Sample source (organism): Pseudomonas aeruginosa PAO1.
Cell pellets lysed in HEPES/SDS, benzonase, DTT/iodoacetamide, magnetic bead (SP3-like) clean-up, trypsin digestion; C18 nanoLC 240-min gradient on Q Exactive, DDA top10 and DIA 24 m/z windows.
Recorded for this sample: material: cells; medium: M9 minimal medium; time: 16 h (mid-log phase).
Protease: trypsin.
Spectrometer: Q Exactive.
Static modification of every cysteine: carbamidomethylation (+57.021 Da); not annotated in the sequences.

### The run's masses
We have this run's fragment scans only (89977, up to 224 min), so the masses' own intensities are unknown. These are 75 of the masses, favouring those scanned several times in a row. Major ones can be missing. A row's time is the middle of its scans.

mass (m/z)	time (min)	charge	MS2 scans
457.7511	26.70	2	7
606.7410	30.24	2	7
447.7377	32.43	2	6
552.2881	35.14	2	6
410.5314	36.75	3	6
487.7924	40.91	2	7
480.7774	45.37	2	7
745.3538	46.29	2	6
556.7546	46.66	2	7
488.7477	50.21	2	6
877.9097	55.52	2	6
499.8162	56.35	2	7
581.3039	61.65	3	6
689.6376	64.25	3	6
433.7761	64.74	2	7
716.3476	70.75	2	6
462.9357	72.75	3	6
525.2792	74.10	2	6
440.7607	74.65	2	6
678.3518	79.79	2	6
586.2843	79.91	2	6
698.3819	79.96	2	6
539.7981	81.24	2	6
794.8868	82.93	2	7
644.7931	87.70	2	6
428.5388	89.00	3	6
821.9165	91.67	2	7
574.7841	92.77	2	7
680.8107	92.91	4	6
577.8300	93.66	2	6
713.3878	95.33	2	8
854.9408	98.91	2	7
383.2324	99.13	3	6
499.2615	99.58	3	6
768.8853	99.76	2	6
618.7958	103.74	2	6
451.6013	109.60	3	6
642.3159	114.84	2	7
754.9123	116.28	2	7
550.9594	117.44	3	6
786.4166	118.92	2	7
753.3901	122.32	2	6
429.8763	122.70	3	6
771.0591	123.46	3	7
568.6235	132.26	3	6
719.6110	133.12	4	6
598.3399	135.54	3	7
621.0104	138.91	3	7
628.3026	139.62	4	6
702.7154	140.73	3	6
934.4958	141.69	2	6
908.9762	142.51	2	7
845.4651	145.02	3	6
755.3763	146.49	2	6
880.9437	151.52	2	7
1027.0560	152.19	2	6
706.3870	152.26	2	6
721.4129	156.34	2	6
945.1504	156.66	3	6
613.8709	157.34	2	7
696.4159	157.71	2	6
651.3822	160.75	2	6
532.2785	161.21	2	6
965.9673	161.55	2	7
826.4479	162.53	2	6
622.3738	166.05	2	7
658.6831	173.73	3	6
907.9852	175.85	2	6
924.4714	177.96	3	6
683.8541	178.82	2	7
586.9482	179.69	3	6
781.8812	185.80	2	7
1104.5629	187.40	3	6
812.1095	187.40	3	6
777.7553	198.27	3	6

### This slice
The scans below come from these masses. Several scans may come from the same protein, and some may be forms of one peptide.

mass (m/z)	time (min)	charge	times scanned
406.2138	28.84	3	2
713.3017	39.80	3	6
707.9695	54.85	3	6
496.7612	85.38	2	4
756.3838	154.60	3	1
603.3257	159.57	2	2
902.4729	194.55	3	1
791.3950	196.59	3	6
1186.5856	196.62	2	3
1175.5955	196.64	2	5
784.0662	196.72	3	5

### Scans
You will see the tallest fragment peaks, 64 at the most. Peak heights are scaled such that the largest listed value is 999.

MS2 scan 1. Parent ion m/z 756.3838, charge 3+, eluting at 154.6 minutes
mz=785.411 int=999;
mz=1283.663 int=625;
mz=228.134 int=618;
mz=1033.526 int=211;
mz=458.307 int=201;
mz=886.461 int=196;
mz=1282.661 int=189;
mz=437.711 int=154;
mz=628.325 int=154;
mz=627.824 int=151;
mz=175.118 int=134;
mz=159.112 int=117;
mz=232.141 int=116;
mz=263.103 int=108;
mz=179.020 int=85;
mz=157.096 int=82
What each peak is: {"175.118": "y(1) +R", "232.141": "y(2) +G", "458.307": "y(4) +LL", "785.411": "y(7) +PDD", "886.461": "y(8) +T", "1033.526": "y(9) +F", "437.711": "b(8)-18^2"}
Peptide call: QAQQHLGEITGAFTPDDLLGR [90%]

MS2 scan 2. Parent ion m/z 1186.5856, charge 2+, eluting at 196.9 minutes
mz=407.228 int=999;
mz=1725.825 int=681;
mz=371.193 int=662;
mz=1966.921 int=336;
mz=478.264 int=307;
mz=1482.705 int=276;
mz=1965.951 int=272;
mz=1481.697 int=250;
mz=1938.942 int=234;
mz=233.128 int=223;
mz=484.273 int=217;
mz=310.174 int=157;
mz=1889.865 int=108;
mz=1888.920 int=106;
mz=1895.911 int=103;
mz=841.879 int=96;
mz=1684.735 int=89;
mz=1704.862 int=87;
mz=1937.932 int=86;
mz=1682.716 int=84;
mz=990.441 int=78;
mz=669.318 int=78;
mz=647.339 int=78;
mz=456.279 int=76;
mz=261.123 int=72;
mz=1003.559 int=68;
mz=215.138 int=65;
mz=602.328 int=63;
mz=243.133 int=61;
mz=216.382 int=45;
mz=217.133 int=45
What each peak is: {"310.174": "y(2) +YK", "407.228": "y(3) +P", "478.264": "y(4) +A", "1481.697": "y(13)", "1725.825": "y(15) +PF", "1888.920": "y(16) +Y", "243.133": "b(2) +IE", "371.193": "b(3) +Q", "484.273": "b(4) +L", "647.339": "b(5) +Y", "1482.705": "b(12)", "1965.951": "b(17)", "215.138": "a(2)", "456.279": "a(4)", "233.128": "internal-YP-28", "261.123": "internal-YP"}
Peptide call: IEQLYPFPEDDLAEVLAPYK, carrying a sodium ion in place of a proton (+21.982 Da) at an undetermined site [40%] / none of these [60%]

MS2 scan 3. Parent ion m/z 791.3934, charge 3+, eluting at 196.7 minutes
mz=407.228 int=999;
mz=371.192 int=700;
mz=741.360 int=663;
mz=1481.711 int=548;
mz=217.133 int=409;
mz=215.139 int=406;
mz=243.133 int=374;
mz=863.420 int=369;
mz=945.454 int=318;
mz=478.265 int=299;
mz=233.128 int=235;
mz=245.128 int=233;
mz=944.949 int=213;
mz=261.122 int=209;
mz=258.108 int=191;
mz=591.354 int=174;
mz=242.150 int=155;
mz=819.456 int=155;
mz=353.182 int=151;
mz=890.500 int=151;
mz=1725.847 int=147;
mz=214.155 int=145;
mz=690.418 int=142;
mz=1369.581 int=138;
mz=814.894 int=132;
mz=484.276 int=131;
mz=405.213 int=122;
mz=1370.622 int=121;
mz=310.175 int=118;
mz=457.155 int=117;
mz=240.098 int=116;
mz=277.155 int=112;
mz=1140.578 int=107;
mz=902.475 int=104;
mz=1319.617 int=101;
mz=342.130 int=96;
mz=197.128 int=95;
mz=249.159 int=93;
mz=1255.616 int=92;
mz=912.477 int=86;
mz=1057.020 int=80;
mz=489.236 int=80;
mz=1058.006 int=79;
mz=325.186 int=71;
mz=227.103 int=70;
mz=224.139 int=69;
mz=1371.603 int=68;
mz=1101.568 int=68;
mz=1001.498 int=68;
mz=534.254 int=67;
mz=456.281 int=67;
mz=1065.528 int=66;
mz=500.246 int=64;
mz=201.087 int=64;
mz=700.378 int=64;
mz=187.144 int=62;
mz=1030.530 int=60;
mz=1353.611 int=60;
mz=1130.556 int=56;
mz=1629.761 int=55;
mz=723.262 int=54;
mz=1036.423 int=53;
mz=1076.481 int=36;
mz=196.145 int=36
What each peak is: {"310.175": "y(2) +YK", "407.228": "y(3) +P", "478.265": "y(4) +A", "591.354": "y(5) +L", "690.418": "y(6) +V", "819.456": "y(7) +E", "890.500": "y(8) +A", "1255.616": "y(11) +DD(+21.98)L", "1481.711": "y(13) +PE", "741.360": "y(13)^2", "814.894": "y(14)^2 +F", "1725.847": "y(15) +P", "863.420": "y(15)^2", "944.949": "y(16)^2 +Y", "1001.498": "y(17)^2 +L", "1065.528": "y(18)^2 +Q", "243.133": "b(2) +IE", "371.192": "b(3) +Q", "484.276": "b(4) +L", "1369.581": "b(11)", "353.182": "b(3)-18", "215.139": "a(2)", "456.281": "a(4)", "201.087": "internal-AE", "214.155": "internal-QL-28", "217.133": "internal-PF-28", "227.103": "internal-PE", "233.128": "internal-YP-28", "240.098": "internal-EQ-18", "242.150": "internal-QL", "245.128": "internal-PF", "249.159": "internal-LY-28", "258.108": "internal-EQ", "261.122": "internal-YP", "277.155": "internal-LY", "342.130": "internal-PED", "405.213": "internal-QLY", "534.254": "internal-EQLY", "723.262": "internal-PFPEDD(+21.98)", "945.454": "y(16)^2 iso1"}
Peptide call: IEQLYPFPEDDLAEVLAPYK and a sodium ion in place of a proton (+21.982 Da), position not fixed by the fragments [90%]

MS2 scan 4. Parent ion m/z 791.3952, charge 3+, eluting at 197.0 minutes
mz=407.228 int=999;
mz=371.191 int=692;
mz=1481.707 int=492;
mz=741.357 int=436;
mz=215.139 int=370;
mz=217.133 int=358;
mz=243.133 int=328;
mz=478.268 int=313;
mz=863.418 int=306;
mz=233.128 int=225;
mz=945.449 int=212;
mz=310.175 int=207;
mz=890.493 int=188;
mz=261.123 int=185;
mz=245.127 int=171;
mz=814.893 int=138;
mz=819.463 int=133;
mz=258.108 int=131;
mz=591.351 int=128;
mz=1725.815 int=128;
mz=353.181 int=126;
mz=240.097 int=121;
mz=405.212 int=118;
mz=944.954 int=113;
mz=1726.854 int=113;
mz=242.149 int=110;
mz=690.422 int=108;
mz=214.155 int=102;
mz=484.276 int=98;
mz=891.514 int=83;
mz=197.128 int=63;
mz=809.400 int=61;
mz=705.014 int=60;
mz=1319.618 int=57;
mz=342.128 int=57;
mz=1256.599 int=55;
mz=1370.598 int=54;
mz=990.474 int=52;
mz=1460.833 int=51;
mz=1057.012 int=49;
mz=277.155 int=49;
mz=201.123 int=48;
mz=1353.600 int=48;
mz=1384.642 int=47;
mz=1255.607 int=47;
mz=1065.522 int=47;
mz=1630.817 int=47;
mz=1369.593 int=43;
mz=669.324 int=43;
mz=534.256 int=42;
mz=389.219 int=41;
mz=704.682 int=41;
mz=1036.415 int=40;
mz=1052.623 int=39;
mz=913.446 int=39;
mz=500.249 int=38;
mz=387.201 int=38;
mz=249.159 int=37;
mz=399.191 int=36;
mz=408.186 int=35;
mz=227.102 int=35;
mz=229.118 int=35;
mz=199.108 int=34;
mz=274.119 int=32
The same precursor as scan 3 and at about the same time. A modification may sit on another residue here, which would move the fragments between the two sites. Recurring here: scan 3's y(11), y(13), y(13)^2, y(14)^2, y(15), y(15)^2, y(16)^2 and y(18)^2.
What each peak is: {"310.175": "y(2) +YK", "407.228": "y(3) +P", "478.268": "y(4) +A", "591.351": "y(5) +L", "690.422": "y(6) +V", "819.463": "y(7) +E", "890.493": "y(8) +A", "1255.607": "y(11) +D(+21.98)DL", "1384.642": "y(12) +E", "1481.707": "y(13) +P", "741.357": "y(13)^2", "814.893": "y(14)^2 +F", "1725.815": "y(15) +P", "863.418": "y(15)^2", "944.954": "y(16)^2 +Y", "1065.522": "y(18)^2 +QL", "243.133": "b(2) +IE", "371.191": "b(3) +Q", "484.276": "b(4) +L", "1369.593": "b(11)", "389.219": "y(3)-18", "1057.012": "y(18)-17^2", "353.181": "b(3)-18", "215.139": "a(2)", "199.108": "internal-PE-28", "201.123": "internal-DL-28", "214.155": "internal-QL-28", "217.133": "internal-PF-28", "227.102": "internal-PE", "229.118": "internal-DL", "233.128": "internal-YP-28", "240.097": "internal-EQ-18", "242.149": "internal-QL", "245.127": "internal-PF", "249.159": "internal-LY-28", "258.108": "internal-EQ", "261.123": "internal-YP", "277.155": "internal-LY", "405.212": "internal-QLY", "534.256": "internal-EQLY", "945.449": "y(16)^2 iso1", "1370.598": "b(11) iso1"}
Peptide call: IEQLYPFPEDDLAEVLAPYK with a sodium ion in place of a proton (+21.982 Da) (unlocalised) [90%]

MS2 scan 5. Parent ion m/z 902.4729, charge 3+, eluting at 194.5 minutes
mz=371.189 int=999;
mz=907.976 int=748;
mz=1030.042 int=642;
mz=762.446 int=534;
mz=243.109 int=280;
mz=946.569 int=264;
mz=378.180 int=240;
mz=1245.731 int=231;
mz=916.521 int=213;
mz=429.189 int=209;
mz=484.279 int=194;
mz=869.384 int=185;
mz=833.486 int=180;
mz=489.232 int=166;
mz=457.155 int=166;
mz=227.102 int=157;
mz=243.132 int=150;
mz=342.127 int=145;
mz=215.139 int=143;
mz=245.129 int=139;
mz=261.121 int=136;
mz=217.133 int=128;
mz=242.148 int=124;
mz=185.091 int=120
Against scan 4, the neutral mass is about 333.23 Da heavier. Shared peaks include that scan's b(2), b(3) and b(4). Shifted by that mass, divided by the ion's charge: that scan's y(13)^2 to 907.976 (y(16)^2 here), y(15)^2 to 1030.042 (y(18)^2 here).
What each peak is: {"762.446": "y(6)", "833.486": "y(7) +A", "946.569": "y(8) +L", "1245.731": "y(11) +AEV", "907.976": "y(16)^2", "1030.042": "y(18)^2 +PF", "243.132": "b(2) +IE", "371.189": "b(3) +Q", "484.279": "b(4) +L", "215.139": "a(2)", "217.133": "internal-PF-28", "227.102": "internal-PE", "242.148": "internal-QL", "245.129": "internal-PF", "261.121": "internal-YP", "342.127": "internal-PED", "457.155": "internal-PEDD"}
Peptide call: IEQLYPFPEDDLAEVLAPYKNLK [90%]

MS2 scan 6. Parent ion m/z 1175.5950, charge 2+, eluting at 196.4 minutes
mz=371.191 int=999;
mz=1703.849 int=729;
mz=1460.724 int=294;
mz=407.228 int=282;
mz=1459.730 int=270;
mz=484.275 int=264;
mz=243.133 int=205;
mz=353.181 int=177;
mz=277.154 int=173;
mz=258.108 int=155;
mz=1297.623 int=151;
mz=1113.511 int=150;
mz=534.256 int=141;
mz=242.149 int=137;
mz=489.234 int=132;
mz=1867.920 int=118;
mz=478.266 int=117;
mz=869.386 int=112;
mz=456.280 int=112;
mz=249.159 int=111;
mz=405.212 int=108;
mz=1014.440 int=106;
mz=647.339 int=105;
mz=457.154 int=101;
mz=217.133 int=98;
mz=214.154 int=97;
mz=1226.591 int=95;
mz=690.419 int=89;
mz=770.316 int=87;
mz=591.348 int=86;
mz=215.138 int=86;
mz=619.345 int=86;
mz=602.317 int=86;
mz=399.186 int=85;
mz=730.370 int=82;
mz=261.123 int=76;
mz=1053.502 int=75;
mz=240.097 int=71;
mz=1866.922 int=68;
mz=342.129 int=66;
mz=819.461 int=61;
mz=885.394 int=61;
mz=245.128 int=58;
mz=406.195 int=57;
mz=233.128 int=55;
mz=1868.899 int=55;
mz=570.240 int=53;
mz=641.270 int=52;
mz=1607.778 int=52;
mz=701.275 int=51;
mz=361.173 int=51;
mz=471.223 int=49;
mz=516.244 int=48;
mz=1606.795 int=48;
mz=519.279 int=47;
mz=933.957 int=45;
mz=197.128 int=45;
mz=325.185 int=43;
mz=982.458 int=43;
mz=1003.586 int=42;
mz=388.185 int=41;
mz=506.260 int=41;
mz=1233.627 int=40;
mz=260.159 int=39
Compared with scan 3, the neutral mass is about 21.98 Da lighter. Recurring here: scan 3's b(2), b(3), b(4), y(3), y(4), y(5), y(6) and y(7). Shifted by that mass, divided by the ion's charge: scan 3's y(11) to 1233.627, y(13) to 1459.730, y(13)^2 to 730.370, y(15) to 1703.849, y(16)^2 to 933.957.
What each peak is: {"407.228": "y(3) +PYK", "478.266": "y(4) +A", "591.348": "y(5) +L", "690.419": "y(6) +V", "819.461": "y(7) +E", "1003.586": "y(9) +LA", "1233.627": "y(11) +DD", "1459.730": "y(13) +PE", "730.370": "y(13)^2", "1606.795": "y(14) +F", "1703.849": "y(15) +P", "1866.922": "y(16) +Y", "933.957": "y(16)^2", "243.133": "b(2) +IE", "371.191": "b(3) +Q", "484.275": "b(4) +L", "647.339": "b(5) +Y", "353.181": "b(3)-18", "215.138": "a(2)", "456.280": "a(4)", "619.345": "a(5)", "214.154": "internal-QL-28", "217.133": "internal-PF-28", "233.128": "internal-YP-28", "240.097": "internal-EQ-18", "242.149": "internal-QL", "245.128": "internal-PF", "249.159": "internal-LY-28", "258.108": "internal-EQ", "261.123": "internal-YP", "277.154": "internal-LY", "342.129": "internal-PED", "405.212": "internal-QLY", "457.154": "internal-PEDD", "471.223": "internal-PFPE", "534.256": "internal-EQLY", "570.240": "internal-PEDDL", "701.275": "internal-PFPEDD", "1460.724": "y(13) iso1", "1867.920": "y(16) iso1"}
Peptide call: IEQLYPFPEDDLAEVLAPYK [99%]

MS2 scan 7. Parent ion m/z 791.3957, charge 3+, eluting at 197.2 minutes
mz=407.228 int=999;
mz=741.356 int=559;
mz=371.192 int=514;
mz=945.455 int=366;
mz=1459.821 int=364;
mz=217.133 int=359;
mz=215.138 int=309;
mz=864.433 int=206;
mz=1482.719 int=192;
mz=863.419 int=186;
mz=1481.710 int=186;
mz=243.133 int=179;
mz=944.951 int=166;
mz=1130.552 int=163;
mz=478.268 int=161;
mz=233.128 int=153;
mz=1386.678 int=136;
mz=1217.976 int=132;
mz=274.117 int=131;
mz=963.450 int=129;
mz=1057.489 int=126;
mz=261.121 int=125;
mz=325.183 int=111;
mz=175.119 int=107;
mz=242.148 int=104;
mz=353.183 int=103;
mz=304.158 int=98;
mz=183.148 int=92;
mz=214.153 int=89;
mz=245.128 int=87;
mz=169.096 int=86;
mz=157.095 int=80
What each peak is: {"407.228": "y(3) +PYK", "478.268": "y(4) +A", "1481.710": "y(13)", "741.356": "y(13)^2", "863.419": "y(15)^2 +PF", "944.951": "y(16)^2 +Y", "243.133": "b(2) +IE", "371.192": "b(3) +Q", "353.183": "b(3)-18", "215.138": "a(2)", "169.096": "internal-AP", "214.153": "internal-QL-28", "217.133": "internal-PF-28", "233.128": "internal-YP-28", "242.148": "internal-QL", "245.128": "internal-PF", "261.121": "internal-YP", "945.455": "y(16)^2 iso1", "1482.719": "y(13) iso1"}
Peptide call: IEQLYPFPEDDLAEVLAPYK + a sodium ion in place of a proton (+21.982 Da) (site open) [40%] / none of these [60%]

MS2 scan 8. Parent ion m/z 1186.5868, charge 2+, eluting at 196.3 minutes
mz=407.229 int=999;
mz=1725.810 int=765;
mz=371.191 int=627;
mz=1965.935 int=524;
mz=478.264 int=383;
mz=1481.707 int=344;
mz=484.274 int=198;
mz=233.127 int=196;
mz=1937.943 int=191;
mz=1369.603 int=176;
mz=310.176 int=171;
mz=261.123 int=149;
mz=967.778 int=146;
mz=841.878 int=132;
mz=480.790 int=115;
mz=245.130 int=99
What each peak is: {"310.176": "y(2) +YK", "407.229": "y(3) +P", "478.264": "y(4) +A", "1481.707": "y(13)", "371.191": "b(3) +IEQ", "484.274": "b(4) +L", "1965.935": "b(17)", "1937.943": "a(17)", "233.127": "internal-YP-28", "261.123": "internal-YP"}
Peptide call: IEQLYPFPEDDLAEVLAPYK + a sodium ion in place of a proton (+21.982 Da) (site open) [40%] / none of these [60%]

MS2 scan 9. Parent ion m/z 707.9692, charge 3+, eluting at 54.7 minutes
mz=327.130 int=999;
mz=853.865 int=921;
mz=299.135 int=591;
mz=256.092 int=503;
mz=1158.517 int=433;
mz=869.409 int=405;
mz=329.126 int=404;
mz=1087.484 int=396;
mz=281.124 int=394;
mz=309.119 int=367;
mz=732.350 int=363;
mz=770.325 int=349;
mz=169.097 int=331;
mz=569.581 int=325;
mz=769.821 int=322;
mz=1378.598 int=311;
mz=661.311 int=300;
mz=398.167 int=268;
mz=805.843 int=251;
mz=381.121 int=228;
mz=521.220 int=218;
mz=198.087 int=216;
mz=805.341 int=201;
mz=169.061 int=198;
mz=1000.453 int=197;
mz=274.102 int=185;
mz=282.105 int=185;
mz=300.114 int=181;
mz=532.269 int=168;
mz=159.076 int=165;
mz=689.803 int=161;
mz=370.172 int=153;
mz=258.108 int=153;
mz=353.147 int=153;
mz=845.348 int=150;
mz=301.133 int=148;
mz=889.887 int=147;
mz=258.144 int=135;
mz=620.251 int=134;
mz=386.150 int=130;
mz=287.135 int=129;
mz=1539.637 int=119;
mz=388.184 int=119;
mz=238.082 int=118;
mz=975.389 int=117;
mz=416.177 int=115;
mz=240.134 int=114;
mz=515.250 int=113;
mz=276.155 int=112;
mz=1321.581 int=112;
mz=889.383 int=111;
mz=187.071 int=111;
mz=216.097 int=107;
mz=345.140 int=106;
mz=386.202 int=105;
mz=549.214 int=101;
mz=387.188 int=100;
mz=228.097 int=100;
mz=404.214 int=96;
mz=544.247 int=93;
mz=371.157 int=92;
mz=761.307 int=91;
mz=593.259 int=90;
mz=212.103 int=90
What each peak is: {"276.155": "y(2) +EK", "404.214": "y(3) +Q", "532.269": "y(4) +Q", "661.311": "y(5) +E", "732.350": "y(6) +A", "869.409": "y(7) +H", "1000.453": "y(8) +M", "1087.484": "y(9) +S", "544.247": "y(9)^2", "1158.517": "y(10) +A", "1321.581": "y(11) +Y", "1378.598": "y(12) +G", "689.803": "y(12)^2", "769.821": "y(13)^2 +C", "805.341": "y(14)^2 +A", "853.865": "y(15)^2 +P", "889.383": "y(16)^2 +A", "187.071": "b(2) +EG", "274.102": "b(3) +S", "345.140": "b(4) +A", "416.177": "b(5) +A", "258.144": "y(2)-18", "386.202": "y(3)-18", "387.188": "y(3)-17", "515.250": "y(4)-17", "761.307": "y(13)-17^2", "845.348": "y(15)-17^2", "169.061": "b(2)-18", "256.092": "b(3)-18", "327.130": "b(4)-18", "398.167": "b(5)-18", "159.076": "a(2)", "388.184": "a(5)", "169.097": "internal-AP", "198.087": "internal-GSA-18", "216.097": "internal-GSA", "240.134": "internal-AAP", "258.108": "internal-EQ", "287.135": "internal-GSAA", "329.126": "internal-PAC", "381.121": "internal-CGY", "386.150": "internal-PACG", "549.214": "internal-PACGY", "620.251": "internal-PACGYA", "770.325": "y(13)^2 iso1", "805.843": "y(14)^2 iso1", "889.887": "y(16)^2 iso1"}
Peptide call: EGSAAPACGYASMHAEQQEK [99%]

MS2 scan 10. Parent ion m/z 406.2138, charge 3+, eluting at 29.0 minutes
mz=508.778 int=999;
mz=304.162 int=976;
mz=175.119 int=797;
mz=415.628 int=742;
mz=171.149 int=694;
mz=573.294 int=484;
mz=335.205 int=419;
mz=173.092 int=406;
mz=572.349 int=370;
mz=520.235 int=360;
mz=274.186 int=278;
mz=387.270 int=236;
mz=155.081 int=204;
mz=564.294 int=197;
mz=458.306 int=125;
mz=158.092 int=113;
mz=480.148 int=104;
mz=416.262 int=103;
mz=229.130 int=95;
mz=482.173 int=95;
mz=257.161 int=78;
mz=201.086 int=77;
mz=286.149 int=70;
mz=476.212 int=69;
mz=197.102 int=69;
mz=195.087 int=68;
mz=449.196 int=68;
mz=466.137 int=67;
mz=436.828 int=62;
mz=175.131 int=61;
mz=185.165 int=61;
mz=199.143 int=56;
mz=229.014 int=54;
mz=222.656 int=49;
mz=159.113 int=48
What each peak is: {"175.119": "y(1) +R", "274.186": "y(2) +V", "387.270": "y(3) +I", "458.306": "y(4) +A", "508.778": "y(9)^2", "573.294": "y(10)^2 +E", "201.086": "b(2) +AE", "158.092": "y(1)-17", "257.161": "y(2)-17", "564.294": "y(10)-18^2", "173.092": "a(2)", "286.149": "internal-RE"}
Peptide call: AEGREDTAIVR [99%]

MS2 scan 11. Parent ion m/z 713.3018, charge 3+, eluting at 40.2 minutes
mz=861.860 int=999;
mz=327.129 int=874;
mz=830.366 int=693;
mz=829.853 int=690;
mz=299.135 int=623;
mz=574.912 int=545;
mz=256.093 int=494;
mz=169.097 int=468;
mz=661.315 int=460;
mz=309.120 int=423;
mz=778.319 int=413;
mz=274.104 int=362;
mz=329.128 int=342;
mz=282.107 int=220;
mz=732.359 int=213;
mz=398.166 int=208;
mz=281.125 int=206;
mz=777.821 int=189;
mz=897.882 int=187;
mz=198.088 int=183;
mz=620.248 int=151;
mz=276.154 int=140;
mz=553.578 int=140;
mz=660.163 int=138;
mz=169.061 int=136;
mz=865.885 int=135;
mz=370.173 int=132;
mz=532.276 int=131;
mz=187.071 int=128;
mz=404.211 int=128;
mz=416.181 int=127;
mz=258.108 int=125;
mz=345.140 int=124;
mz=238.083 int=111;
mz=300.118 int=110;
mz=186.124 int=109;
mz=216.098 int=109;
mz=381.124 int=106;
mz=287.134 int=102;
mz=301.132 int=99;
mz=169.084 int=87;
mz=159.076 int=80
Compared with scan 9, this peptide measures about 16.00 Da heavier. Shared peaks include scan 9's b(3), b(4), b(5), y(2), y(3), y(4), y(5) and y(6). Moved by the same mass, divided by the ion's charge: scan 9's y(13)^2 to 777.821, y(15)^2 to 861.860.
What each peak is: {"276.154": "y(2) +EK", "404.211": "y(3) +Q", "532.276": "y(4) +Q", "661.315": "y(5) +E", "732.359": "y(6) +A", "777.821": "y(13)^2", "861.860": "y(15)^2 +PA", "187.071": "b(2) +EG", "274.104": "b(3) +S", "345.140": "b(4) +A", "416.181": "b(5) +A", "169.061": "b(2)-18", "256.093": "b(3)-18", "327.129": "b(4)-18", "398.166": "b(5)-18", "159.076": "a(2)", "169.097": "internal-AP", "198.088": "internal-GSA-18", "216.098": "internal-GSA", "258.108": "internal-EQ", "287.134": "internal-GSAA", "329.128": "internal-PAC", "381.124": "internal-CGY", "620.248": "internal-PACGYA"}
Peptide call: EGSAAPACGYASM(+15.99)HAEQQEK [99%]

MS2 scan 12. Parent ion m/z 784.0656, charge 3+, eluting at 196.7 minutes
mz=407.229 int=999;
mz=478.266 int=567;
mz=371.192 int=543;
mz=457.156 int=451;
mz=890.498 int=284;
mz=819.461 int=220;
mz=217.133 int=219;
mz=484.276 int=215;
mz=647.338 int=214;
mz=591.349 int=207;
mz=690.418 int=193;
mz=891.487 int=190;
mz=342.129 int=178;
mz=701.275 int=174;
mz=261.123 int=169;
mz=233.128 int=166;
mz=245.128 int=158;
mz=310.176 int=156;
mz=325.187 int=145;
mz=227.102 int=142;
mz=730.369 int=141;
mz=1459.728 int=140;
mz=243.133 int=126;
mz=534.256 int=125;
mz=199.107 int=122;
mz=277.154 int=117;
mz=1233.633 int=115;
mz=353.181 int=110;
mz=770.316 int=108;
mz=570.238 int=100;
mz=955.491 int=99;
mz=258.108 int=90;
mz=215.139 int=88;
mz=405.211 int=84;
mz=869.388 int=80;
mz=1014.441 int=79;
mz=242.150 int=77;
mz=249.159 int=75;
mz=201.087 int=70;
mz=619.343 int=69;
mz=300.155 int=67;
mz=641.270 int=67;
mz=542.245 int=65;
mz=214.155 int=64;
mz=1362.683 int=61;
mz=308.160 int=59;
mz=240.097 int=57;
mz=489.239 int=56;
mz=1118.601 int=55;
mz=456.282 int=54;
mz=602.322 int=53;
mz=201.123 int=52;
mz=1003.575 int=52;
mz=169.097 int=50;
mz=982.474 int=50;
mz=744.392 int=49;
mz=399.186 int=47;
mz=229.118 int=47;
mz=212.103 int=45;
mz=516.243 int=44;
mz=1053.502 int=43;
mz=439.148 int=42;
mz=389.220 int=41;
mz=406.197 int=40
Same neutral mass as scan 6, in a different charge state and at about the same time. Recurring here: scan 6's y(4), y(5), y(6), y(7), y(9), y(11), y(13) and y(13)^2.
What each peak is: {"310.176": "y(2) +YK", "407.229": "y(3) +P", "478.266": "y(4) +A", "591.349": "y(5) +L", "690.418": "y(6) +V", "819.461": "y(7) +E", "890.498": "y(8) +A", "1003.575": "y(9) +L", "1118.601": "y(10) +D", "1233.633": "y(11) +D", "1362.683": "y(12) +E", "1459.728": "y(13) +P", "730.369": "y(13)^2", "243.133": "b(2) +IE", "371.192": "b(3) +Q", "484.276": "b(4) +L", "647.338": "b(5) +Y", "744.392": "b(6) +P", "389.220": "y(3)-18", "353.181": "b(3)-18", "215.139": "a(2)", "456.282": "a(4)", "619.343": "a(5)", "169.097": "internal-AP", "199.107": "internal-PE-28", "201.087": "internal-AE", "201.123": "internal-DL-28", "214.155": "internal-QL-28", "217.133": "internal-PF-28", "227.102": "internal-PE", "229.118": "internal-DL", "233.128": "internal-YP-28", "240.097": "internal-EQ-18", "242.150": "internal-QL", "245.128": "internal-PF", "249.159": "internal-LY-28", "258.108": "internal-EQ", "261.123": "internal-YP", "277.154": "internal-LY", "300.155": "internal-DLA", "342.129": "internal-PED", "405.211": "internal-QLY", "457.156": "internal-PEDD", "534.256": "internal-EQLY", "570.238": "internal-PEDDL", "701.275": "internal-PFPEDD"}
Peptide call: IEQLYPFPEDDLAEVLAPYK [99%]

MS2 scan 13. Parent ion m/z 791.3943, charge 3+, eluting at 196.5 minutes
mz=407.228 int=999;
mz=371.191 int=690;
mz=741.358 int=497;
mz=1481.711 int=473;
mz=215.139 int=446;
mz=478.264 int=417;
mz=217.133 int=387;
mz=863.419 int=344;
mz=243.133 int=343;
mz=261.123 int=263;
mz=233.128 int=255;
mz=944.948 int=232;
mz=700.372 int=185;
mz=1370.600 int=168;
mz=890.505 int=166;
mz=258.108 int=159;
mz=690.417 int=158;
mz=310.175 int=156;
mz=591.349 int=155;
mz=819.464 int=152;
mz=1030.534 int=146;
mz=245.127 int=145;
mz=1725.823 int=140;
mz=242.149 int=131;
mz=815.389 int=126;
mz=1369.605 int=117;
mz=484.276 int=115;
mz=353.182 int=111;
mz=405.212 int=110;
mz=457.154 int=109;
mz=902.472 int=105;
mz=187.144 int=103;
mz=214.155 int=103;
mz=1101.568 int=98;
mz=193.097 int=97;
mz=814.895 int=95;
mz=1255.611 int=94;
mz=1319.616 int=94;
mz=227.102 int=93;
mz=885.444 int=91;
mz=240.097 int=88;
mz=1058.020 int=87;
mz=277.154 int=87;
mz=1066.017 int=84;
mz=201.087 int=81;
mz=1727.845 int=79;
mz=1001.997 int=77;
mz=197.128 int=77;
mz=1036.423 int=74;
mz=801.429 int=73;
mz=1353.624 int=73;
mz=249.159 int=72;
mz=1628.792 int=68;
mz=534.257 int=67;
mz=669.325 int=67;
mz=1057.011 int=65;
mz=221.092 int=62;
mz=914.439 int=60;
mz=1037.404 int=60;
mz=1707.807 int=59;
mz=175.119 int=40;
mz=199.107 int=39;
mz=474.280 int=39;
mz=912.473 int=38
Same precursor as scan 3 and at about the same time. The peaks in common include scan 3's y(8), y(11), y(13), y(13)^2, y(14)^2, y(15), y(15)^2 and y(16)^2.
What each peak is: {"310.175": "y(2) +YK", "407.228": "y(3) +P", "478.264": "y(4) +A", "591.349": "y(5) +L", "690.417": "y(6) +V", "819.464": "y(7) +E", "890.505": "y(8) +A", "1255.611": "y(11) +DD(+21.98)L", "1481.711": "y(13) +PE", "741.358": "y(13)^2", "1628.792": "y(14) +F", "814.895": "y(14)^2", "1725.823": "y(15) +P", "863.419": "y(15)^2", "944.948": "y(16)^2 +Y", "243.133": "b(2) +IE", "371.191": "b(3) +Q", "484.276": "b(4) +L", "1369.605": "b(11)", "1707.807": "y(15)-18", "1057.011": "y(18)-17^2", "353.182": "b(3)-18", "215.139": "a(2)", "199.107": "internal-PE-28", "201.087": "internal-AE", "214.155": "internal-QL-28", "217.133": "internal-PF-28", "227.102": "internal-PE", "233.128": "internal-YP-28", "240.097": "internal-EQ-18", "242.149": "internal-QL", "245.127": "internal-PF", "249.159": "internal-LY-28", "258.108": "internal-EQ", "261.123": "internal-YP", "277.154": "internal-LY", "405.212": "internal-QLY", "534.257": "internal-EQLY", "1370.600": "b(11) iso1"}
Peptide call: IEQLYPFPEDDLAEVLAPYK with a sodium ion in place of a proton (+21.982 Da); the site is not settled [90%]

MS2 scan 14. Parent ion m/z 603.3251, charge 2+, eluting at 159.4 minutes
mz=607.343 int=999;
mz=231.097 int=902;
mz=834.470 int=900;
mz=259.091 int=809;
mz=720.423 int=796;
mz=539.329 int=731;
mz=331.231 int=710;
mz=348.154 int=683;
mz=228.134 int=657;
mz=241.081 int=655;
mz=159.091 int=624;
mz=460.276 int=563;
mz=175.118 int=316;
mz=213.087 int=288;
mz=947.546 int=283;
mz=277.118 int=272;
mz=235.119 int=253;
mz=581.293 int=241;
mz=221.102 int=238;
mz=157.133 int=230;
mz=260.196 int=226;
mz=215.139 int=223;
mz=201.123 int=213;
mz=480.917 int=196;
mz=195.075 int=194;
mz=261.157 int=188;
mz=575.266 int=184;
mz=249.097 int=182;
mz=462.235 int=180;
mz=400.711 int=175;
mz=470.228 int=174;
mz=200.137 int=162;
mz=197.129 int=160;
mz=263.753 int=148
What each peak is: {"260.196": "y(2) +IK", "331.231": "y(3) +A", "460.276": "y(4) +E", "607.343": "y(5) +F", "720.423": "y(6) +L", "834.470": "y(7) +N", "947.546": "y(8) +L", "259.091": "b(2) +EE", "241.081": "b(2)-18", "581.293": "b(5)-18", "231.097": "a(2)", "200.137": "internal-LN-28", "228.134": "internal-LN", "261.157": "internal-LF", "277.118": "internal-FE", "348.154": "internal-FEA"}
Peptide call: EELNLFEAIK [99%]

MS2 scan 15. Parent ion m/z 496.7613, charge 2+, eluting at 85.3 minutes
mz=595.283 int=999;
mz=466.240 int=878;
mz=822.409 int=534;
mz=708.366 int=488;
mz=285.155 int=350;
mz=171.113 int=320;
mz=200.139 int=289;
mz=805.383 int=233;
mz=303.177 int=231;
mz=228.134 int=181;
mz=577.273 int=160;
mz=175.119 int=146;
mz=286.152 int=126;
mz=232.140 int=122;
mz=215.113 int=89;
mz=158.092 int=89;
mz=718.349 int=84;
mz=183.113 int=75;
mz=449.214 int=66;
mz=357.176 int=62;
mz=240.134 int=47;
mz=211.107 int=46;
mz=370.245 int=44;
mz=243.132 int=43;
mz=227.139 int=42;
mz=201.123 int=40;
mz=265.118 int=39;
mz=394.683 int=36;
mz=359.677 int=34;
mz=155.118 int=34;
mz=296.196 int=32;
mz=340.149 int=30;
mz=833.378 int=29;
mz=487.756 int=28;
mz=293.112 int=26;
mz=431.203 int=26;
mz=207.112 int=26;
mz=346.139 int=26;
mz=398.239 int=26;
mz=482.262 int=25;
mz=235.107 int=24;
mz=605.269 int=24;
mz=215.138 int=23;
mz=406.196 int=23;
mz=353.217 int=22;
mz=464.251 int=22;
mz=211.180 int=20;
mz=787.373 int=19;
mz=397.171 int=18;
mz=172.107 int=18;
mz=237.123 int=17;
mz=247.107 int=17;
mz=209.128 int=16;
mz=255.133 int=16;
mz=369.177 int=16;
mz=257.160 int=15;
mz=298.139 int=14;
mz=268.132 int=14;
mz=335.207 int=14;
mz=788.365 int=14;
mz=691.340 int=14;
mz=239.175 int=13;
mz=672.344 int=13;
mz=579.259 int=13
What each peak is: {"175.119": "y(1) +R", "232.140": "y(2) +G", "303.177": "y(3) +A", "466.240": "y(4) +Y", "595.283": "y(5) +E", "708.366": "y(6) +L", "822.409": "y(7) +N", "171.113": "b(2) +GL", "285.155": "b(3) +N", "398.239": "b(4) +L", "158.092": "y(1)-17", "215.113": "y(2)-17", "286.152": "y(3)-17", "449.214": "y(4)-17", "577.273": "y(5)-18", "691.340": "y(6)-17", "805.383": "y(7)-17", "268.132": "b(3)-17", "257.160": "a(3)", "370.245": "a(4)", "487.756": "prec-18^2", "200.139": "internal-LN-28", "207.112": "internal-YA-28", "215.138": "internal-LE-28", "228.134": "internal-LN", "235.107": "internal-YA", "243.132": "internal-LE", "265.118": "internal-EY-28", "293.112": "internal-EY", "357.176": "internal-NLE", "406.196": "internal-LEY"}
Peptide call: GLNLEYAGR [99%]

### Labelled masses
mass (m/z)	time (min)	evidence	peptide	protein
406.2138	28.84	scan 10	AEGREDTAIVR	sucA
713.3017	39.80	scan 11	EGSAAPACGYASM(+15.99)HAEQQEK	sucA
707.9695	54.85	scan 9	EGSAAPACGYASMHAEQQEK	sucA
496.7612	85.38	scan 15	GLNLEYAGR	sucA
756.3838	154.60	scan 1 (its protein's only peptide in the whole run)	QAQQHLGEITGAFTPDDLLGR	mnmE (rests on one peptide)
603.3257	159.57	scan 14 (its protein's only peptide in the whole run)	EELNLFEAIK	motA (rests on one peptide)
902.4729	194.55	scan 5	IEQLYPFPEDDLAEVLAPYKNLK	sucA
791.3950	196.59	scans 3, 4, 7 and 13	IEQLYPFPEDDLAEVLAPYK with a sodium ion in place of a proton (+21.982 Da); the site is not settled	sucA
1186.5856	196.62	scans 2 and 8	IEQLYPFPEDDLAEVLAPYK with a sodium ion in place of a proton (+21.982 Da) (unlocalised) (only a guess)	sucA, if the peptide is right
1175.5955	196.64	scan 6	IEQLYPFPEDDLAEVLAPYK	sucA
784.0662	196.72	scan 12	IEQLYPFPEDDLAEVLAPYK	sucA

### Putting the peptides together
- Scans 3, 4, 5, 6, 9, 10, 11, 12, 13 and 15: 5 peptides of 2-oxoglutarate dehydrogenase E1 component (sucA, Q9I3D3). These scans cover residues 842-875 and 907-935 of its 943 residues. Scans 2, 7 and 8 may belong here too.